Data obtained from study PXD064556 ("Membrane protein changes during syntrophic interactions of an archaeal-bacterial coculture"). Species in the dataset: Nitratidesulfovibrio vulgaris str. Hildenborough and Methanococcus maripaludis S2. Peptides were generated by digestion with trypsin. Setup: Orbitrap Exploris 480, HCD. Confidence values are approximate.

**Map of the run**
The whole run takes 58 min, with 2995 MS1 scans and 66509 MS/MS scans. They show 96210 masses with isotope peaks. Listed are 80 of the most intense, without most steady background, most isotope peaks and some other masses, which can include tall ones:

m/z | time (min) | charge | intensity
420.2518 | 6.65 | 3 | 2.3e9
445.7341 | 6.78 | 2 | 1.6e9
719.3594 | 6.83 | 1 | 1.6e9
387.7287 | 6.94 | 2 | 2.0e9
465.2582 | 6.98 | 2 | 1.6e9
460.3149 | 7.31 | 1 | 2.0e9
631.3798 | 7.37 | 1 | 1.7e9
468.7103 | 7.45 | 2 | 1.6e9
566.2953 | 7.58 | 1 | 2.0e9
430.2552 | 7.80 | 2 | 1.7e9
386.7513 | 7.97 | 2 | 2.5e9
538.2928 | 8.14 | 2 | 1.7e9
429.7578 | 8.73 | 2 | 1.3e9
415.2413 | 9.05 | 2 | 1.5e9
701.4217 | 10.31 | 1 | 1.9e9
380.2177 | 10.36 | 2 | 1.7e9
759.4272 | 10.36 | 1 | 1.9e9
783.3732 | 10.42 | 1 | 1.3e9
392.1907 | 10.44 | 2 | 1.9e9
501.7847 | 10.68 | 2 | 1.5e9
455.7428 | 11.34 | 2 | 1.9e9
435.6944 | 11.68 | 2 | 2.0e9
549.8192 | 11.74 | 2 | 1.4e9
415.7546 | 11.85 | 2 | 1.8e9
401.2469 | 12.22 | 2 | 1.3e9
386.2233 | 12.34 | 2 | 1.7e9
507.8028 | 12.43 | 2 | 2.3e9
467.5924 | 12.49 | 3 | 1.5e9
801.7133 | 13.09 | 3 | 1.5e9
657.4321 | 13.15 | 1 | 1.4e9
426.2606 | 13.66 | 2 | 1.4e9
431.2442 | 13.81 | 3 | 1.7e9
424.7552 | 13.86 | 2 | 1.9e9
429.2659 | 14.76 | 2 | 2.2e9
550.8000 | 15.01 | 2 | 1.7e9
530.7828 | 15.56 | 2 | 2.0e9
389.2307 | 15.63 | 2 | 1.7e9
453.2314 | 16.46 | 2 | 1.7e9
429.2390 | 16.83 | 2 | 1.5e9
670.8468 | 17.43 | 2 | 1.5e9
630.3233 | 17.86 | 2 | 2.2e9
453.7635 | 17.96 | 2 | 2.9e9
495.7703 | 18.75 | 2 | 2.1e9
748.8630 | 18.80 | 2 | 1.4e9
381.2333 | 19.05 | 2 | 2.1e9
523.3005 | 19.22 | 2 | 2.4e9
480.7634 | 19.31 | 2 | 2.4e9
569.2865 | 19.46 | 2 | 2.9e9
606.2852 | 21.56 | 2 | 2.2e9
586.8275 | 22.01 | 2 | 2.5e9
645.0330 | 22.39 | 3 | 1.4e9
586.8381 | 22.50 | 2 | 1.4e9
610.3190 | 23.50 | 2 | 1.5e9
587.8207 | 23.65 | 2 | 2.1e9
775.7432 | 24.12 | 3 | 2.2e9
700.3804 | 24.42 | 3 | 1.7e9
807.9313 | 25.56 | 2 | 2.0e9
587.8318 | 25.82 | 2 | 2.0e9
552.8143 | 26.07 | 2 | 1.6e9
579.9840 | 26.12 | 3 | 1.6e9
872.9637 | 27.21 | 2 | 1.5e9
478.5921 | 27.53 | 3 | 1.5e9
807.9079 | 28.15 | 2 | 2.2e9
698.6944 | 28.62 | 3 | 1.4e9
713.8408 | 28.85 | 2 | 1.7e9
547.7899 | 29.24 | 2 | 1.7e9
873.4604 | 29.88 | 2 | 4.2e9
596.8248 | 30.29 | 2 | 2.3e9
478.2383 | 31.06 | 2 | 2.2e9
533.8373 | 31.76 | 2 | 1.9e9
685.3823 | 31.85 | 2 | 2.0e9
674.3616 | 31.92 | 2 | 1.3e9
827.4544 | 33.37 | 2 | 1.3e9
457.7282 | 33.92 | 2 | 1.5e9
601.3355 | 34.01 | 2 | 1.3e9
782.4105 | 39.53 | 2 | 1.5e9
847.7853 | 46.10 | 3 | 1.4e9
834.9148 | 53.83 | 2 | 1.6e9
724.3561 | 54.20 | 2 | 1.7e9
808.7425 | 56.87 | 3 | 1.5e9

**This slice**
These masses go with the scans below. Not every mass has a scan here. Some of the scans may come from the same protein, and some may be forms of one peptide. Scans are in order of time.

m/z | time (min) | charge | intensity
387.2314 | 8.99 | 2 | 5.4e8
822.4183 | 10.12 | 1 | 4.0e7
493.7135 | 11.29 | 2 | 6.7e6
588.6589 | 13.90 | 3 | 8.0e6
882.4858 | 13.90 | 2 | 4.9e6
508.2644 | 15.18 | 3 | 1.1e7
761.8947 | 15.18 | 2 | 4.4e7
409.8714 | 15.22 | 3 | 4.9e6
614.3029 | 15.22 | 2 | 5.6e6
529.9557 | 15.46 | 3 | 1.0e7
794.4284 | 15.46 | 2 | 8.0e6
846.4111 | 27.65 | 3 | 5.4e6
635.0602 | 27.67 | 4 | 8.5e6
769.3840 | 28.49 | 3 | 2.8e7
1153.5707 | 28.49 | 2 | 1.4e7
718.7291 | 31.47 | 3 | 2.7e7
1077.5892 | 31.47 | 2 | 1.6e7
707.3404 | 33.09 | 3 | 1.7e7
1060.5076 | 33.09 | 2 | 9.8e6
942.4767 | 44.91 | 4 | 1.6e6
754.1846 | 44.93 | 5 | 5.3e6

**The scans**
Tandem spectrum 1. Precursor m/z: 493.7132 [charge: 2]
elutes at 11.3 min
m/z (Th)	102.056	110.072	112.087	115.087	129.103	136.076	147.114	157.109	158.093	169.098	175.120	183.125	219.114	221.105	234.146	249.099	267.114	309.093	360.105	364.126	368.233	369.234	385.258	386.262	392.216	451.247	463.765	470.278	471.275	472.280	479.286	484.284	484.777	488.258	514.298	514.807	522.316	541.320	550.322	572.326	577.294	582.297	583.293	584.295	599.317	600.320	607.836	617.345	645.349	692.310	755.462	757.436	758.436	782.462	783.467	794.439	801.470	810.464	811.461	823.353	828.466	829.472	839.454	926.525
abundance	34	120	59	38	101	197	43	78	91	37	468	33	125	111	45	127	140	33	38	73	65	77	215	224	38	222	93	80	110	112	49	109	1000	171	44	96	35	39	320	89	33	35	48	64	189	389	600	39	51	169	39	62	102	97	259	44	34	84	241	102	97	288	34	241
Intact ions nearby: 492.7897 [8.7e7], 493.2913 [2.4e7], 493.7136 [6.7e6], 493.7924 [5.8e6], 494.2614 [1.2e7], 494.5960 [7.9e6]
Matched peaks:
* 147.11 = y1
* 234.15 = y2
* 692.31 = y6
* 823.35 = y7
* 129.10 = y1-H2O
* 267.11 = a2
* 102.06 = immonium E
* 136.08 = immonium Y
Potential peptides:
1. YMDEDVSK	probable
Protein: Preprotein translocase subunit SecG (MMP1428, Q6LXC4, Methanococcus maripaludis)

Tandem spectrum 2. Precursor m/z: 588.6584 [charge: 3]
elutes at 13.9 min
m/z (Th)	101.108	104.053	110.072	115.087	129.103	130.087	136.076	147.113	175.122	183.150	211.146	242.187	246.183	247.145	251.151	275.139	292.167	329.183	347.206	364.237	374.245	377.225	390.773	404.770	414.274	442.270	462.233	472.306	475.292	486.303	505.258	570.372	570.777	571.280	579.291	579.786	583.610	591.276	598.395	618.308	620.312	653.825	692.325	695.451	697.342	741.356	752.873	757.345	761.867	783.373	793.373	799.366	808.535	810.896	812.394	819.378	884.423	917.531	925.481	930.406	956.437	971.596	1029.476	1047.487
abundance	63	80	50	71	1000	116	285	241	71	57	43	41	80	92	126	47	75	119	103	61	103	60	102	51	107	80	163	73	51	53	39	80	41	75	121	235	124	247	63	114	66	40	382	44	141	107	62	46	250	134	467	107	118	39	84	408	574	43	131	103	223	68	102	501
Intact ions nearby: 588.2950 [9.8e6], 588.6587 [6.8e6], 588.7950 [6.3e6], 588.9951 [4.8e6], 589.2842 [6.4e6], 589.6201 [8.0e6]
Matched peaks:
* 175.12 = y1
* 347.21 = y3
* 462.23 = y4
* 591.28 = y5
* 692.33 = y6
* 793.37 = y7
* 956.44 = y8
* 242.19 = b2
* 598.40 = b5
* 695.45 = b6
* 808.54 = b7
* 404.77 = b7^2
* 971.60 = b8
* 486.30 = b8^2
* 101.11 = immonium K
* 136.08 = immonium Y
Potential peptides:
1. IKKVEPLYTTEDATR	secure
Protein: Metallo-beta-lactamase family protein (DVU_1530, Q72BV4, Nitratidesulfovibrio vulgaris)
Likely also present: KYTYNEMVK (2+, m/z 588.29): y1 147.11, y2 246.18, b2 292.17, y3 377.23, y5 620.31, y6 783.37, b6 799.37, y7 884.42, b7 930.41, b8 1029.48, y8 1047.49

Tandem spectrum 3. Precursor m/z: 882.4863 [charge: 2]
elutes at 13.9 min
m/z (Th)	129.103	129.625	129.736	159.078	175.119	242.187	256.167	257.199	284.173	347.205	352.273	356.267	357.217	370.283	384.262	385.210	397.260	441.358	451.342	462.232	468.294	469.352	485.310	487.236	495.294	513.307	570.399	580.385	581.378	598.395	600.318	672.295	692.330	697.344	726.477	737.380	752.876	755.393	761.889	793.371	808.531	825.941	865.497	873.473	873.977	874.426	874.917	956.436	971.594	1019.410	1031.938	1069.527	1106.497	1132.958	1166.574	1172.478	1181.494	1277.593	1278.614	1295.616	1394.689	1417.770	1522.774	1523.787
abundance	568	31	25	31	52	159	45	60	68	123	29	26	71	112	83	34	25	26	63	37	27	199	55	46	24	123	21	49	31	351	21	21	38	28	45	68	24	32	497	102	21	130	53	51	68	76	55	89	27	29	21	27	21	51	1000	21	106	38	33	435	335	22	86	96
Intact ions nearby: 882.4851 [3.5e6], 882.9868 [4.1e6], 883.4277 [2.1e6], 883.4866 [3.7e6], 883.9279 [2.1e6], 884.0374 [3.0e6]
The same neutral mass as scan 2, at another charge and at about the same time. Recurring here: that scan's b7, b8, y1, y3, y4, y6, y7 and y8.
Matched peaks:
* 175.12 = y1
* 347.21 = y3
* 462.23 = y4
* 692.33 = y6
* 793.37 = y7
* 956.44 = y8
* 1069.53 = y9
* 1166.57 = y10
* 1295.62 = y11
* 1394.69 = y12
* 1522.77 = y13
* 761.89 = y13^2
* 825.94 = y14^2
* 242.19 = b2
* 370.28 = b3
* 469.35 = b4
* 598.40 = b5
* 808.53 = b7
* 971.59 = b8
* 1417.77 = b12
* 352.27 = b3-H2O
* 451.34 = b4-H2O
* 580.39 = b5-H2O
* 441.36 = a4
* 570.40 = a5
* 873.47 = p-H2O^2
* 873.98 = p-NH3^2
* 257.20 = internal KK
* 356.27 = internal KKV
* 357.22 = internal KVE
* 485.31 = internal KKVE
* 1523.79 = y13 13C
Potential peptides:
1. IKKVEPLYTTEDATR	secure
Protein: Metallo-beta-lactamase family protein (DVU_1530, Q72BV4, Nitratidesulfovibrio vulgaris)

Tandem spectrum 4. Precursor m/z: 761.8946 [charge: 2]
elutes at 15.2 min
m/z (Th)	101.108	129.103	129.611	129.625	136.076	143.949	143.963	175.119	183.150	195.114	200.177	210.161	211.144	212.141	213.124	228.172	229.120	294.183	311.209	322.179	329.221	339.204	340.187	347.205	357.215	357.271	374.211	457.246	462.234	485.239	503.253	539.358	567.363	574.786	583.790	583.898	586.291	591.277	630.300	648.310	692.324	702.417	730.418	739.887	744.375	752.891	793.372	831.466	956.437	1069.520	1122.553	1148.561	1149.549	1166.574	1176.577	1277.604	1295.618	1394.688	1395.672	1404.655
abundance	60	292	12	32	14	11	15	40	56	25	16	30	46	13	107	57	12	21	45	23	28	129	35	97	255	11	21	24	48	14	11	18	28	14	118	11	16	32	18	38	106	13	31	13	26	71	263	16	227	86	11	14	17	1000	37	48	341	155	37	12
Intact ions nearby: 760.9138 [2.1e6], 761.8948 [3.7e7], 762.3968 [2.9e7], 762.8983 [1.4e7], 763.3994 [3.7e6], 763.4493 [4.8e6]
Against scan 2, this peptide measures about 241.18 Da lighter. Shared peaks include scan 2's y1, y3, y4, y5, y6, y7 and y8. Moved by the same mass: scan 2's b5 to 357.22 (b3 here), b8 to 730.42 (b6 here).
Matched peaks:
* 175.12 = y1
* 347.21 = y3
* 462.23 = y4
* 591.28 = y5
* 692.32 = y6
* 793.37 = y7
* 956.44 = y8
* 1069.52 = y9
* 1166.57 = y10
* 583.79 = y10^2
* 1295.62 = y11
* 648.31 = y11^2
* 1394.69 = y12
* 228.17 = b2
* 357.22 = b3
* 730.42 = b6
* 831.47 = b7
* 1176.58 = b10
* 1148.56 = y10-H2O
* 1149.55 = y10-NH3
* 574.79 = y10-H2O^2
* 1277.60 = y11-H2O
* 210.16 = b2-H2O
* 211.14 = b2-NH3
* 339.20 = b3-H2O
* 340.19 = b3-NH3
* 101.11 = a1
* 200.18 = a2
* 329.22 = a3
* 702.42 = a6
* 752.89 = p-H2O^2
* 229.12 = internal VE
* 374.21 = internal PLY
* 503.25 = internal EPLY
* 136.08 = immonium Y
Potential peptides:
1. KVEPLYTTEDATR	secure
Protein: Metallo-beta-lactamase family protein (DVU_1530, Q72BV4, Nitratidesulfovibrio vulgaris)

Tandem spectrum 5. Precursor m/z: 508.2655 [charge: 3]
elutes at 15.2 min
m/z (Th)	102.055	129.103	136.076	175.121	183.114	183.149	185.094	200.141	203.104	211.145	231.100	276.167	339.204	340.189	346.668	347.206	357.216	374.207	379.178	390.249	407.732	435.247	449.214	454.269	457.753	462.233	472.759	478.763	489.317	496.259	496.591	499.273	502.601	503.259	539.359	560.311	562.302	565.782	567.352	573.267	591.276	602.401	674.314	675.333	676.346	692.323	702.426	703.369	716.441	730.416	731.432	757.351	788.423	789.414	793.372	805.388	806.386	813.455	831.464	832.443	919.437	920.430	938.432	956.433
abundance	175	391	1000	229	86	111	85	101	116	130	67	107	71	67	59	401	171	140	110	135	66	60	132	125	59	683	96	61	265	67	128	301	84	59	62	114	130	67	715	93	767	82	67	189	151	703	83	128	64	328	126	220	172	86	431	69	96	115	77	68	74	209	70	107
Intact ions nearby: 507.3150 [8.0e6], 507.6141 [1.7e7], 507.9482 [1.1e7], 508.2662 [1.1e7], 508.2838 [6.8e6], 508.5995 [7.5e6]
Same neutral mass as scan 4, in a different charge state and at about the same time. The peaks in common include scan 4's b7, y1, y3, y4, y5, y6, y7 and y8.
Matched peaks:
* 175.12 = y1
* 276.17 = y2
* 347.21 = y3
* 462.23 = y4
* 591.28 = y5
* 692.32 = y6
* 346.67 = y6^2
* 793.37 = y7
* 956.43 = y8
* 357.22 = b3
* 454.27 = b4
* 567.35 = b5
* 730.42 = b6
* 831.46 = b7
* 573.27 = y5-H2O
* 674.31 = y6-H2O
* 938.43 = y8-H2O
* 211.15 = b2-NH3
* 339.20 = b3-H2O
* 340.19 = b3-NH3
* 813.46 = b7-H2O
* 457.75 = b8-H2O^2
* 539.36 = a5
* 702.43 = a6
* 185.09 = internal TT-H2O
* 203.10 = internal TT
* 231.10 = internal TE
* 374.21 = internal PLY
* 102.06 = immonium E
* 136.08 = immonium Y
Potential peptides:
1. KVEPLYTTEDATR	secure
Protein: Metallo-beta-lactamase family protein (DVU_1530, Q72BV4, Nitratidesulfovibrio vulgaris)
Likely also present: RYEINENIVSKR (3+, m/z 507.61): y3 390.25, b3 449.21, y4 489.32, b4 562.30, y5 602.40, b5 676.35, y6 716.44, b6 805.39, b7 919.44

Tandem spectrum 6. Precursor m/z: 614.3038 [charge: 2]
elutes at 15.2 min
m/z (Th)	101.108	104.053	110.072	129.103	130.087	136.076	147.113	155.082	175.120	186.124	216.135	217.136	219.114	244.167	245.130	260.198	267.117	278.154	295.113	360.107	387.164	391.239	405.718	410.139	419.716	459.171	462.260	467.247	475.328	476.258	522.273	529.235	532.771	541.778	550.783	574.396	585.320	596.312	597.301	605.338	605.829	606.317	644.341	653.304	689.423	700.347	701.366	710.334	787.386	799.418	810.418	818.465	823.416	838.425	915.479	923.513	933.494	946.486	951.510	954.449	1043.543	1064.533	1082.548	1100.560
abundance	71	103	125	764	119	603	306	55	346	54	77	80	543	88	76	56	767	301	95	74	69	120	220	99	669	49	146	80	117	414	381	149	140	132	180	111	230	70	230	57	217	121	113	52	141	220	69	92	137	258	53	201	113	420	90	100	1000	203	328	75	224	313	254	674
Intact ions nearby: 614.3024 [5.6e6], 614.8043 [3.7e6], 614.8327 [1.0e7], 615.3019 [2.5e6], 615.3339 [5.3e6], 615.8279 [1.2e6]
Relative to scan 1, the neutral mass is about 241.18 Da heavier. Recurring here: that scan's y1. Shifted by that mass: that scan's y2 to 475.33 (y4 here), y6 to 933.49 (y8 here), y7 to 1064.53 (y9 here).
Matched peaks:
* 147.11 = y1
* 260.20 = y2
* 475.33 = y4
* 574.40 = y5
* 689.42 = y6
* 818.47 = y7
* 933.49 = y8
* 467.25 = y8^2
* 1064.53 = y9
* 532.77 = y9^2
* 295.11 = b2
* 410.14 = b3
* 129.10 = y1-H2O
* 130.09 = y1-NH3
* 915.48 = y8-H2O
* 267.12 = a2
* 360.11 = internal DED
* 459.17 = internal DEDV
* 101.11 = immonium K
* 104.05 = immonium M
* 136.08 = immonium Y
Potential peptides:
1. YMDEDVSKIK	secure
Protein: Preprotein translocase subunit SecG (MMP1428, Q6LXC4, Methanococcus maripaludis)
Likely also present: KGPFVDGHLMK (2+, m/z 614.83): b2 186.12, y2 278.15, y3 391.24, y5 585.32, b6 644.34, y6 700.35, b7 701.37, y7 799.42, b8 838.43, y8 946.49, b9 951.51, y9 1043.54, b10 1082.55, y10 1100.56

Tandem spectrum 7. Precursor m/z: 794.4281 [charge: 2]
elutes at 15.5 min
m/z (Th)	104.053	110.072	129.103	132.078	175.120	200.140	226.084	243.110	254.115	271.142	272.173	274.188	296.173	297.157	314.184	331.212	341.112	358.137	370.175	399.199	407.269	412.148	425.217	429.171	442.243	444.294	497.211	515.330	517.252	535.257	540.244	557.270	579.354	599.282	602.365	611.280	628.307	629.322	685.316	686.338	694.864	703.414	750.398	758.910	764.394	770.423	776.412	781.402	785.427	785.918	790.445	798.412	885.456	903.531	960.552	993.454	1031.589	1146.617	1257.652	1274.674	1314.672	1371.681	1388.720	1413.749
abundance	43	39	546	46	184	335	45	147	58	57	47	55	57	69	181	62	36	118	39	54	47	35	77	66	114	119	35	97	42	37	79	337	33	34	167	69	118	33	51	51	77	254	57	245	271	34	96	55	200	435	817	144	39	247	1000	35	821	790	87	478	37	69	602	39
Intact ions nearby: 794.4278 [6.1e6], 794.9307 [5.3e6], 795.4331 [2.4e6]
Matched peaks:
* 175.12 = y1
* 274.19 = y2
* 444.29 = y4
* 515.33 = y5
* 602.37 = y6
* 703.41 = y7
* 790.45 = y8
* 903.53 = y9
* 960.55 = y10
* 1031.59 = y11
* 1146.62 = y12
* 1274.67 = y13
* 1388.72 = y14
* 694.86 = y14^2
* 758.91 = y15^2
* 200.14 = b2
* 314.18 = b3
* 442.24 = b4
* 557.27 = b5
* 628.31 = b6
* 798.41 = b8
* 1314.67 = b14
* 1413.75 = b15
* 1257.65 = y13-NH3
* 1371.68 = y14-NH3
* 750.40 = y15-NH3^2
* 296.17 = b3-H2O
* 297.16 = b3-NH3
* 425.22 = b4-NH3
* 540.24 = b5-NH3
* 611.28 = b6-NH3
* 770.42 = a8
* 785.43 = p-H2O^2
* 785.92 = p-NH3^2
* 243.11 = internal NQ
* 358.14 = internal NQD
Potential peptides:
1. AKNQDAGLSTSAGLVR	secure
Protein: Preprotein translocase subunit SecG (MMP1428, Q6LXC4, Methanococcus maripaludis)

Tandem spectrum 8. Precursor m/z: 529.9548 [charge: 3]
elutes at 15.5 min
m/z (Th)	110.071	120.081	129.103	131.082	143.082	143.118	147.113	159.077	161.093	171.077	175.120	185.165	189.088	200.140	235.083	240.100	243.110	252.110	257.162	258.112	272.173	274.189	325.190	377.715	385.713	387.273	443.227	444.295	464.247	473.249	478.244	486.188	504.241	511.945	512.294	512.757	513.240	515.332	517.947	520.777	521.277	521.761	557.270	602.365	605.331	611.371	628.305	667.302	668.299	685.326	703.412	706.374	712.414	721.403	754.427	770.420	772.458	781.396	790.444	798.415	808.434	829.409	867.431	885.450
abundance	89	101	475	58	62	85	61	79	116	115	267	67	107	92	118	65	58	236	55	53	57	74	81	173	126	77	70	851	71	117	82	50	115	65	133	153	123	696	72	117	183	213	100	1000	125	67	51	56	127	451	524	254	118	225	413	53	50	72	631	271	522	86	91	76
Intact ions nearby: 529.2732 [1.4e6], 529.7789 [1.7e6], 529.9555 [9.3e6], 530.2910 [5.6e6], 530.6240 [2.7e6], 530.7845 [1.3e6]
The same neutral mass as scan 7, at another charge and at about the same time. Recurring here: that scan's b8, y1, y2, y4, y5, y6, y7 and y8.
Matched peaks:
* 175.12 = y1
* 274.19 = y2
* 387.27 = y3
* 444.30 = y4
* 515.33 = y5
* 602.37 = y6
* 703.41 = y7
* 790.44 = y8
* 200.14 = b2
* 557.27 = b5
* 628.31 = b6
* 685.33 = b7
* 798.42 = b8
* 885.45 = b9
* 443.23 = b9^2
* 257.16 = y2-NH3
* 668.30 = b7-NH3
* 867.43 = b9-H2O
* 770.42 = a8
* 131.08 = internal SA-CO
* 159.08 = internal SA
* 161.09 = internal ST-CO
* 171.08 = internal ST-H2O
* 189.09 = internal ST
* 243.11 = internal NQ
Potential peptides:
1. AKNQDAGLSTSAGLVR	secure
Protein: Preprotein translocase subunit SecG (MMP1428, Q6LXC4, Methanococcus maripaludis)

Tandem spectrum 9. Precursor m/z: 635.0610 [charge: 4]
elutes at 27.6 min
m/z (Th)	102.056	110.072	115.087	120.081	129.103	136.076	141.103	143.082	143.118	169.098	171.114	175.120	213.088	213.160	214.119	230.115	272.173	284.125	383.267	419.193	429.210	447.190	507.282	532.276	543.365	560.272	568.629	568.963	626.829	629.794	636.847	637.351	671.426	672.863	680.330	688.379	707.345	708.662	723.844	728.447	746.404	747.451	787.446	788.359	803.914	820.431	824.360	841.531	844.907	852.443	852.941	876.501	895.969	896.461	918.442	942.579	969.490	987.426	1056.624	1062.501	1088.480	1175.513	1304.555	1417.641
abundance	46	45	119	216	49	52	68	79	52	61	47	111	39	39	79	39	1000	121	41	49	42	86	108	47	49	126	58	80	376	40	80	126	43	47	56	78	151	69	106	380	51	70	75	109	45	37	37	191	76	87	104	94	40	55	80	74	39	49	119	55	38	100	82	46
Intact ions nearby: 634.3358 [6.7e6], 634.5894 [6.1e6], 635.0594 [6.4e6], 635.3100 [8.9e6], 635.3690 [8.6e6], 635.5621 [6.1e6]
Matched peaks:
* 175.12 = y1
* 272.17 = y2
* 680.33 = y11^2
* 723.84 = y12^2
* 788.36 = y13^2
* 844.91 = y14^2
* 918.44 = y15^2
* 143.08 = b2
* 115.09 = a2
* 284.13 = internal PAD
* 447.19 = internal PADY
* 560.27 = internal PADYL
* 707.35 = internal PADYLF
* 102.06 = immonium E
* 110.07 = immonium H
* 120.08 = immonium F
* 136.08 = immonium Y
Potential peptides:
1. AAPADYLFLESTYGDRDHKDPR	probable
Protein: Metallo-beta-lactamase family protein (DVU_1530, Q72BV4, Nitratidesulfovibrio vulgaris)
Likely also present: VNNTLGQALLAR (2+, m/z 635.37): b2 214.12, b4 429.21, y5 543.37, y6 671.43, y7 728.45, y8 841.53, y9 942.58, y10 1056.62

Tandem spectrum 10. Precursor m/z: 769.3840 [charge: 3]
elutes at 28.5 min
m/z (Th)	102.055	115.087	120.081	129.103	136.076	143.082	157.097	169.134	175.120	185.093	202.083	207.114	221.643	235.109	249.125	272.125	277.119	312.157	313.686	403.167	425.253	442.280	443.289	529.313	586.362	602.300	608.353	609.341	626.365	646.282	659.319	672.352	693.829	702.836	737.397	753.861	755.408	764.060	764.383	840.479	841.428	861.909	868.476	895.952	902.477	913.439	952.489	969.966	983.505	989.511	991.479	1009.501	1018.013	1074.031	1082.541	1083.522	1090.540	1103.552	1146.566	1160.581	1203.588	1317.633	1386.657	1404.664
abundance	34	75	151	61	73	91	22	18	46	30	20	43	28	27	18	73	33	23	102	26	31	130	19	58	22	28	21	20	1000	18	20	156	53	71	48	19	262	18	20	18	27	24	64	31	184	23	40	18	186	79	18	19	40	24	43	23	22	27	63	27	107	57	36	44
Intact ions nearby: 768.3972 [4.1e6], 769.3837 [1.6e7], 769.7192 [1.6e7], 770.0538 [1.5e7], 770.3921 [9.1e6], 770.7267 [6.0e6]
Matched peaks:
* 175.12 = y1
* 442.28 = y4
* 221.64 = y4^2
* 529.31 = y5
* 626.37 = y6
* 313.69 = y6^2
* 755.41 = y7
* 902.48 = y8
* 989.51 = y9
* 1103.55 = y10
* 1160.58 = y11
* 895.95 = y16^2
* 952.49 = y17^2
* 1018.01 = y18^2
* 1082.54 = y19^2
* 143.08 = b2
* 272.13 = b3
* 403.17 = b4
* 672.35 = b6
* 868.48 = b8
* 983.51 = b9
* 1146.57 = b10
* 1203.59 = b11
* 602.30 = b11^2
* 1317.63 = b12
* 659.32 = b12^2
* 1404.66 = b13
* 702.84 = b13^2
* 425.25 = y4-NH3
* 608.35 = y6-H2O
* 609.34 = y6-NH3
* 737.40 = y7-H2O
* 1009.50 = y18-NH3^2
* 1386.66 = b13-H2O
* 693.83 = b13-H2O^2
* 115.09 = a2
* 840.48 = a8
* 157.10 = internal PS-CO
* 185.09 = internal PS
* 202.08 = internal NS
* 207.11 = internal SF-CO
* 235.11 = internal SF
* 249.13 = internal FE-CO
* 277.12 = internal FE
* 312.16 = internal PVD
* 646.28 = internal PVDYGN
* 102.06 = immonium E
* 120.08 = immonium F
* 136.08 = immonium Y
Potential peptides:
1. AAEMLRPVDYGNSFEPSPGIR	secure
Protein: Metallo-beta-lactamase family protein (DVU_1530, Q72BV4, Nitratidesulfovibrio vulgaris)

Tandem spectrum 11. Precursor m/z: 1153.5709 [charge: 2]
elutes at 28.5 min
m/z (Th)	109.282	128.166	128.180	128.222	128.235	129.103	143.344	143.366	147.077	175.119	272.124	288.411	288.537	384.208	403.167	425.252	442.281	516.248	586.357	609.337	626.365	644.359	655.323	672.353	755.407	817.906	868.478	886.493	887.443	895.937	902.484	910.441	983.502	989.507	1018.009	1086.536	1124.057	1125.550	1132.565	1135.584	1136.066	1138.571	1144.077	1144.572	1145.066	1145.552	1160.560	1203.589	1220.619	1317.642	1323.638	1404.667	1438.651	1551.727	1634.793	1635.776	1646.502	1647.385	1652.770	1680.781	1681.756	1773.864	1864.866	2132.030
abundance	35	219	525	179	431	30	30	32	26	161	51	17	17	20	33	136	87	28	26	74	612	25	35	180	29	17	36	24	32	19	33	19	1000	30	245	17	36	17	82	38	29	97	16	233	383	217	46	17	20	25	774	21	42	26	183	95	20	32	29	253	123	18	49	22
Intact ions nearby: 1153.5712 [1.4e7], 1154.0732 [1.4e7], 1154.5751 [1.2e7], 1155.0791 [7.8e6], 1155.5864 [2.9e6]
Same neutral mass as scan 10, at another charge and at about the same time. Recurring here: that scan's y4, y6, y7, y8, y9, y11, y16^2 and y18^2.
Matched peaks:
* 175.12 = y1
* 442.28 = y4
* 626.37 = y6
* 755.41 = y7
* 902.48 = y8
* 989.51 = y9
* 1160.56 = y11
* 1323.64 = y12
* 1438.65 = y13
* 1634.79 = y15
* 817.91 = y15^2
* 895.94 = y16^2
* 1018.01 = y18^2
* 272.12 = b3
* 403.17 = b4
* 516.25 = b5
* 672.35 = b6
* 868.48 = b8
* 983.50 = b9
* 1203.59 = b11
* 1317.64 = b12
* 1404.67 = b13
* 1551.73 = b14
* 1680.78 = b15
* 1864.87 = b17
* 2132.03 = b20
* 425.25 = y4-NH3
* 609.34 = y6-NH3
* 1086.54 = y10-NH3
* 1773.86 = y16-NH3
* 887.44 = y16-NH3^2
* 655.32 = b6-NH3
* 644.36 = a6
* 1144.57 = p-H2O^2
* 1145.07 = p-NH3^2
Potential peptides:
1. AAEMLRPVDYGNSFEPSPGIR	secure
Protein: Metallo-beta-lactamase family protein (DVU_1530, Q72BV4, Nitratidesulfovibrio vulgaris)

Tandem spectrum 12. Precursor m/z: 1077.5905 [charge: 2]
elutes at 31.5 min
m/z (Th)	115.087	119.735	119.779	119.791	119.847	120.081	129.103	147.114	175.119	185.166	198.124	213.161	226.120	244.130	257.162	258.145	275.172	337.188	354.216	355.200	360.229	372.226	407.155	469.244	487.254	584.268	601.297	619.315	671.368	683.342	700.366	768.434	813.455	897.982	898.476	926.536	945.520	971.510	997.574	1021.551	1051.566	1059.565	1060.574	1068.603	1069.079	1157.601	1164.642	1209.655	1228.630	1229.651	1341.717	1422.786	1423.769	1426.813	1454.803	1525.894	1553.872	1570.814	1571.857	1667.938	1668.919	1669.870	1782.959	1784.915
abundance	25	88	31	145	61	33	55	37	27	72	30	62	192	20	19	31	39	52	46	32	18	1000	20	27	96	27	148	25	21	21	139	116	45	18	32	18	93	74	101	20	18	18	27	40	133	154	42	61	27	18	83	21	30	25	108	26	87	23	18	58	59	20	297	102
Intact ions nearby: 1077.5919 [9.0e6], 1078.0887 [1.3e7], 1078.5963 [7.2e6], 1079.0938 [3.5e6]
Matched peaks:
* 147.11 = y1
* 275.17 = y2
* 372.23 = y3
* 487.25 = y4
* 601.30 = y5
* 700.37 = y6
* 813.46 = y7
* 926.54 = y8
* 997.57 = y9
* 1209.66 = y11
* 1422.79 = y13
* 768.43 = y14^2
* 897.98 = y17^2
* 971.51 = y18^2
* 213.16 = b2
* 360.23 = b3
* 619.32 = b6
* 945.52 = b9
* 1157.60 = b11
* 1228.63 = b12
* 1341.72 = b13
* 671.37 = b13^2
* 1454.80 = b14
* 1553.87 = b15
* 1667.94 = b16
* 1782.96 = b17
* 129.10 = y1-H2O
* 257.16 = y2-H2O
* 258.15 = y2-NH3
* 354.22 = y3-H2O
* 355.20 = y3-NH3
* 469.24 = y4-H2O
* 584.27 = y5-NH3
* 683.34 = y6-NH3
* 185.17 = a2
* 1426.81 = a14
* 1069.08 = p-NH3^2
* 198.12 = internal PQ-CO
* 226.12 = internal PQ
* 120.08 = immonium F
* 898.48 = y17^2 13C
Potential peptides:
1. LVFSGDLGRPDALIVNDPQK	secure
Protein: Metallo-beta-lactamase family protein (DVU_1530, Q72BV4, Nitratidesulfovibrio vulgaris)

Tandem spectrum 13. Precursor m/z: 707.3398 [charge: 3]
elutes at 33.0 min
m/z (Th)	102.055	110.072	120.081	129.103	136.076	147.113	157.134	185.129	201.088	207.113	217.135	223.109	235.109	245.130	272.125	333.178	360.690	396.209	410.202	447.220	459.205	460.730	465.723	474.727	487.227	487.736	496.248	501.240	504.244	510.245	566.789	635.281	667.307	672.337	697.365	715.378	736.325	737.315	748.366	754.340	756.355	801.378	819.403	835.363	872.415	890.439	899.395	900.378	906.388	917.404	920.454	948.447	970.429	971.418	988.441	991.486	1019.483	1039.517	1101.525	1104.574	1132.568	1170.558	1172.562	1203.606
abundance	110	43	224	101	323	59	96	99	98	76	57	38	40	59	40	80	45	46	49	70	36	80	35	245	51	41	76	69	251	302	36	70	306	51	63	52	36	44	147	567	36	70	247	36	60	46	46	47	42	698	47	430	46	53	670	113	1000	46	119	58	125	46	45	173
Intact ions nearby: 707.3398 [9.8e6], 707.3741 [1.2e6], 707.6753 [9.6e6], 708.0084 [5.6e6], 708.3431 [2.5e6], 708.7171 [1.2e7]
Matched peaks:
* 147.11 = y1
* 333.18 = y3
* 447.22 = y4
* 504.24 = y5
* 667.31 = y6
* 754.34 = y7
* 917.40 = y8
* 459.21 = y8^2
* 988.44 = y9
* 1101.53 = y10
* 1172.56 = y11
* 235.11 = b2
* 635.28 = b5
* 748.37 = b6
* 819.40 = b7
* 410.20 = b7^2
* 948.45 = b8
* 474.73 = b8^2
* 1019.48 = b9
* 510.25 = b9^2
* 1132.57 = b10
* 566.79 = b10^2
* 1203.61 = b11
* 129.10 = y1-H2O
* 736.33 = y7-H2O
* 737.32 = y7-NH3
* 899.40 = y8-H2O
* 900.38 = y8-NH3
* 970.43 = y9-H2O
* 971.42 = y9-NH3
* 465.72 = b8-H2O^2
* 501.24 = b9-H2O^2
* 207.11 = a2
* 920.45 = a8
* 991.49 = a9
* 1104.57 = a10
* 157.13 = internal LA-CO
* 185.13 = internal LA
* 201.09 = internal AE
* 272.13 = internal AEA
* 102.06 = immonium E
* 120.08 = immonium F
* 136.08 = immonium Y
Potential peptides:
1. FSRDELAEAIAYSYGNGEK	secure
Protein: Metallo-beta-lactamase family protein (DVU_1530, Q72BV4, Nitratidesulfovibrio vulgaris)

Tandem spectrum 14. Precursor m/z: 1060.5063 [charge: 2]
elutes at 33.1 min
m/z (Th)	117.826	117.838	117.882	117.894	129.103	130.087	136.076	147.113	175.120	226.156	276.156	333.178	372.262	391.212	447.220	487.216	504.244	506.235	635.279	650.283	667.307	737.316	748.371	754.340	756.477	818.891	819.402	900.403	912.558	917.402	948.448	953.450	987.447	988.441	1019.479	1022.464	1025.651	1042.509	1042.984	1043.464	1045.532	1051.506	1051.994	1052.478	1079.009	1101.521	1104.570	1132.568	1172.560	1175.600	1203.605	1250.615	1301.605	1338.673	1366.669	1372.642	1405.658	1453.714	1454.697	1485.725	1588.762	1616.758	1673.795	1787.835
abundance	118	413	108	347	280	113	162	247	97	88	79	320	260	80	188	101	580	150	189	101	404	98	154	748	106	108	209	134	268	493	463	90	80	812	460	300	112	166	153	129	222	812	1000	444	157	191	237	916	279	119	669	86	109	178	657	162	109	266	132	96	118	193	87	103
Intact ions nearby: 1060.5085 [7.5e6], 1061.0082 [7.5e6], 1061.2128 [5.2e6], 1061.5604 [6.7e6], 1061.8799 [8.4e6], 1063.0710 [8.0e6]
The same neutral mass as scan 13, in a different charge state and at about the same time. The peaks in common include scan 13's y4, y5, y6, y7, y8, y9, y10 and y11.
Matched peaks:
* 147.11 = y1
* 276.16 = y2
* 333.18 = y3
* 447.22 = y4
* 504.24 = y5
* 667.31 = y6
* 754.34 = y7
* 917.40 = y8
* 988.44 = y9
* 1101.52 = y10
* 1172.56 = y11
* 1301.61 = y12
* 1372.64 = y13
* 1485.73 = y14
* 391.21 = b3
* 506.24 = b4
* 635.28 = b5
* 748.37 = b6
* 819.40 = b7
* 948.45 = b8
* 1019.48 = b9
* 1132.57 = b10
* 1203.61 = b11
* 1366.67 = b12
* 1453.71 = b13
* 1616.76 = b14
* 1673.80 = b15
* 1787.84 = b16
* 987.45 = b18^2
* 129.10 = y1-H2O
* 130.09 = y1-NH3
* 487.22 = y5-NH3
* 650.28 = y6-NH3
* 737.32 = y7-NH3
* 1104.57 = a10
* 1338.67 = a12
* 1588.76 = a14
* 1051.51 = p-H2O^2
* 1051.99 = p-NH3^2
* 136.08 = immonium Y
Potential peptides:
1. FSRDELAEAIAYSYGNGEK	secure
Protein: Metallo-beta-lactamase family protein (DVU_1530, Q72BV4, Nitratidesulfovibrio vulgaris)

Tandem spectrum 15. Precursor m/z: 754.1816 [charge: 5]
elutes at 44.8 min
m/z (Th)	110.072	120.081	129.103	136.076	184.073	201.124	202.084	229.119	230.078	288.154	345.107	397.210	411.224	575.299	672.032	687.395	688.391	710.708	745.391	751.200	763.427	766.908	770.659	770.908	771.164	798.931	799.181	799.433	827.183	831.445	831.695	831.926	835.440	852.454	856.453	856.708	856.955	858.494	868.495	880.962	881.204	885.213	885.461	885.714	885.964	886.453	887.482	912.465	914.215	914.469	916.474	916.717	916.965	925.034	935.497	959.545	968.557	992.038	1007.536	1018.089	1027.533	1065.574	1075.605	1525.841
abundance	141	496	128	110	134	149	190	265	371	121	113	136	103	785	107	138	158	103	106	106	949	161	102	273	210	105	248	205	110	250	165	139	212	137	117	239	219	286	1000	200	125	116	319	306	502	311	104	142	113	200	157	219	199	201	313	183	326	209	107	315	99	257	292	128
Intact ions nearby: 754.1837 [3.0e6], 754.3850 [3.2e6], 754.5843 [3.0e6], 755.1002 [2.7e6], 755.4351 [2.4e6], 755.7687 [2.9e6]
Matched peaks:
* 575.30 = y5
* 288.15 = y5^2
* 688.39 = y6
* 858.49 = y8
* 959.55 = y9
* 766.91 = y14^2
* 835.44 = y15^2
* 885.96 = y16^2
* 935.50 = y17^2
* 992.04 = y18^2
* 1065.57 = y19^2
* 230.08 = b2
* 345.11 = b3
* 202.08 = a2
* 110.07 = immonium H
* 120.08 = immonium F
* 136.08 = immonium Y
Potential peptides:
1. NDDTEIYRPSDIAFFLVTHAHIDHTGLLPAMTR	probable
Protein: Metallo-beta-lactamase family protein (DVU_1530, Q72BV4, Nitratidesulfovibrio vulgaris)

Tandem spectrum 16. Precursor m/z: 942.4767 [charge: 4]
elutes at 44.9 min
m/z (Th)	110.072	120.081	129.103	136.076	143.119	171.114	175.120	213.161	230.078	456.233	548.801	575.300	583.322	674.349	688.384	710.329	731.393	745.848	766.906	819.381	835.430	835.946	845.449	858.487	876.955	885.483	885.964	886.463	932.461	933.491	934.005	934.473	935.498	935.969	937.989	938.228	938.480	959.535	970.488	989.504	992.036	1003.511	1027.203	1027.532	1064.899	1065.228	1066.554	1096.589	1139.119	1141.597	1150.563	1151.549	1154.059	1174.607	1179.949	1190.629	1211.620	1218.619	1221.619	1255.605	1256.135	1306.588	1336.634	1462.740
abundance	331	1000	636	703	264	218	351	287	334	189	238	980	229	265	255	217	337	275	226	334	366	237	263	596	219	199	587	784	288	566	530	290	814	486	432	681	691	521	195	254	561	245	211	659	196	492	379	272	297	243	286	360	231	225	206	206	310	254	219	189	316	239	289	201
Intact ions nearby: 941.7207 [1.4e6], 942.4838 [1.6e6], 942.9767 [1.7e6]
The same neutral mass as scan 15, in a different charge state and at about the same time. The peaks in common include scan 15's y6, y8, y9, y14^2, y15^2, y16^2, y17^2 and y18^2.
Matched peaks:
* 175.12 = y1
* 575.30 = y5
* 688.38 = y6
* 858.49 = y8
* 959.54 = y9
* 1096.59 = y10
* 548.80 = y10^2
* 1211.62 = y11
* 731.39 = y13^2
* 766.91 = y14^2
* 835.43 = y15^2
* 885.96 = y16^2
* 935.50 = y17^2
* 992.04 = y18^2
* 1139.12 = y20^2
* 1174.61 = y21^2
* 1027.20 = y27^3
* 1064.90 = y28^3
* 1141.60 = y30^3
* 1179.95 = y31^3
* 230.08 = b2
* 710.33 = b12^2
* 745.85 = b13^2
* 819.38 = b14^2
* 876.96 = y16-H2O^2
* 938.23 = p-NH3^4
* 143.12 = internal GL-CO
* 171.11 = internal GL
* 213.16 = internal LV
* 110.07 = immonium H
* 120.08 = immonium F
* 136.08 = immonium Y
* 886.46 = y16^2 13C
* 938.48 = p-NH3^4 13C
* 1027.53 = y27^3 13C
* 1065.23 = y28^3 13C
Potential peptides:
1. NDDTEIYRPSDIAFFLVTHAHIDHTGLLPAMTR	secure
Protein: Metallo-beta-lactamase family protein (DVU_1530, Q72BV4, Nitratidesulfovibrio vulgaris)

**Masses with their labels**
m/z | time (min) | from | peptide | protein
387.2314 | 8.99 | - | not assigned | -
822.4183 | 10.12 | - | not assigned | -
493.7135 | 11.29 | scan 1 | YMDEDVSK | Preprotein translocase subunit SecG (Q6LXC4)
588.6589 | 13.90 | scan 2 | IKKVEPLYTTEDATR | Metallo-beta-lactamase family protein (Q72BV4)
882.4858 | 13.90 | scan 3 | IKKVEPLYTTEDATR | Metallo-beta-lactamase family protein (Q72BV4)
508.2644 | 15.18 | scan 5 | KVEPLYTTEDATR | Metallo-beta-lactamase family protein (Q72BV4)
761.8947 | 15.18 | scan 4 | KVEPLYTTEDATR | Metallo-beta-lactamase family protein (Q72BV4)
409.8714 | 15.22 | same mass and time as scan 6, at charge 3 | YMDEDVSKIK | Preprotein translocase subunit SecG (Q6LXC4)
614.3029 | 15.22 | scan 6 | YMDEDVSKIK | Preprotein translocase subunit SecG (Q6LXC4)
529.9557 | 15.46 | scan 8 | AKNQDAGLSTSAGLVR | Preprotein translocase subunit SecG (Q6LXC4)
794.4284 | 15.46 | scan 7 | AKNQDAGLSTSAGLVR | Preprotein translocase subunit SecG (Q6LXC4)
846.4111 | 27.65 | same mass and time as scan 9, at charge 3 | AAPADYLFLESTYGDRDHKDPR | Metallo-beta-lactamase family protein (Q72BV4)
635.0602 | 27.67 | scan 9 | AAPADYLFLESTYGDRDHKDPR | Metallo-beta-lactamase family protein (Q72BV4)
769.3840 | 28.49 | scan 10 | AAEMLRPVDYGNSFEPSPGIR | Metallo-beta-lactamase family protein (Q72BV4)
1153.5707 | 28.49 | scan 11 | AAEMLRPVDYGNSFEPSPGIR | Metallo-beta-lactamase family protein (Q72BV4)
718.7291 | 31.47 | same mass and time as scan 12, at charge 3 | LVFSGDLGRPDALIVNDPQK | Metallo-beta-lactamase family protein (Q72BV4)
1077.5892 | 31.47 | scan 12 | LVFSGDLGRPDALIVNDPQK | Metallo-beta-lactamase family protein (Q72BV4)
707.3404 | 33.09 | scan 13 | FSRDELAEAIAYSYGNGEK | Metallo-beta-lactamase family protein (Q72BV4)
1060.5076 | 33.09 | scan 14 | FSRDELAEAIAYSYGNGEK | Metallo-beta-lactamase family protein (Q72BV4)
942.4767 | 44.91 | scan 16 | NDDTEIYRPSDIAFFLVTHAHIDHTGLLPAMTR | Metallo-beta-lactamase family protein (Q72BV4)
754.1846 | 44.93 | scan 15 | NDDTEIYRPSDIAFFLVTHAHIDHTGLLPAMTR | Metallo-beta-lactamase family protein (Q72BV4)

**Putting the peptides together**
- Scans 1, 6, 7 and 8: 3 peptides of Preprotein translocase subunit SecG (MMP1428, Q6LXC4, Methanococcus maripaludis). These scans cover residues 2-27 of its 53 residues.
- Scans 2, 3, 4, 5, 9, 10, 11, 12, 13, 14, 15 and 16: 7 peptides of Metallo-beta-lactamase family protein (DVU_1530, Q72BV4, Nitratidesulfovibrio vulgaris). These scans cover residues 43-75, 120-155 and 183-243 of its 536 residues.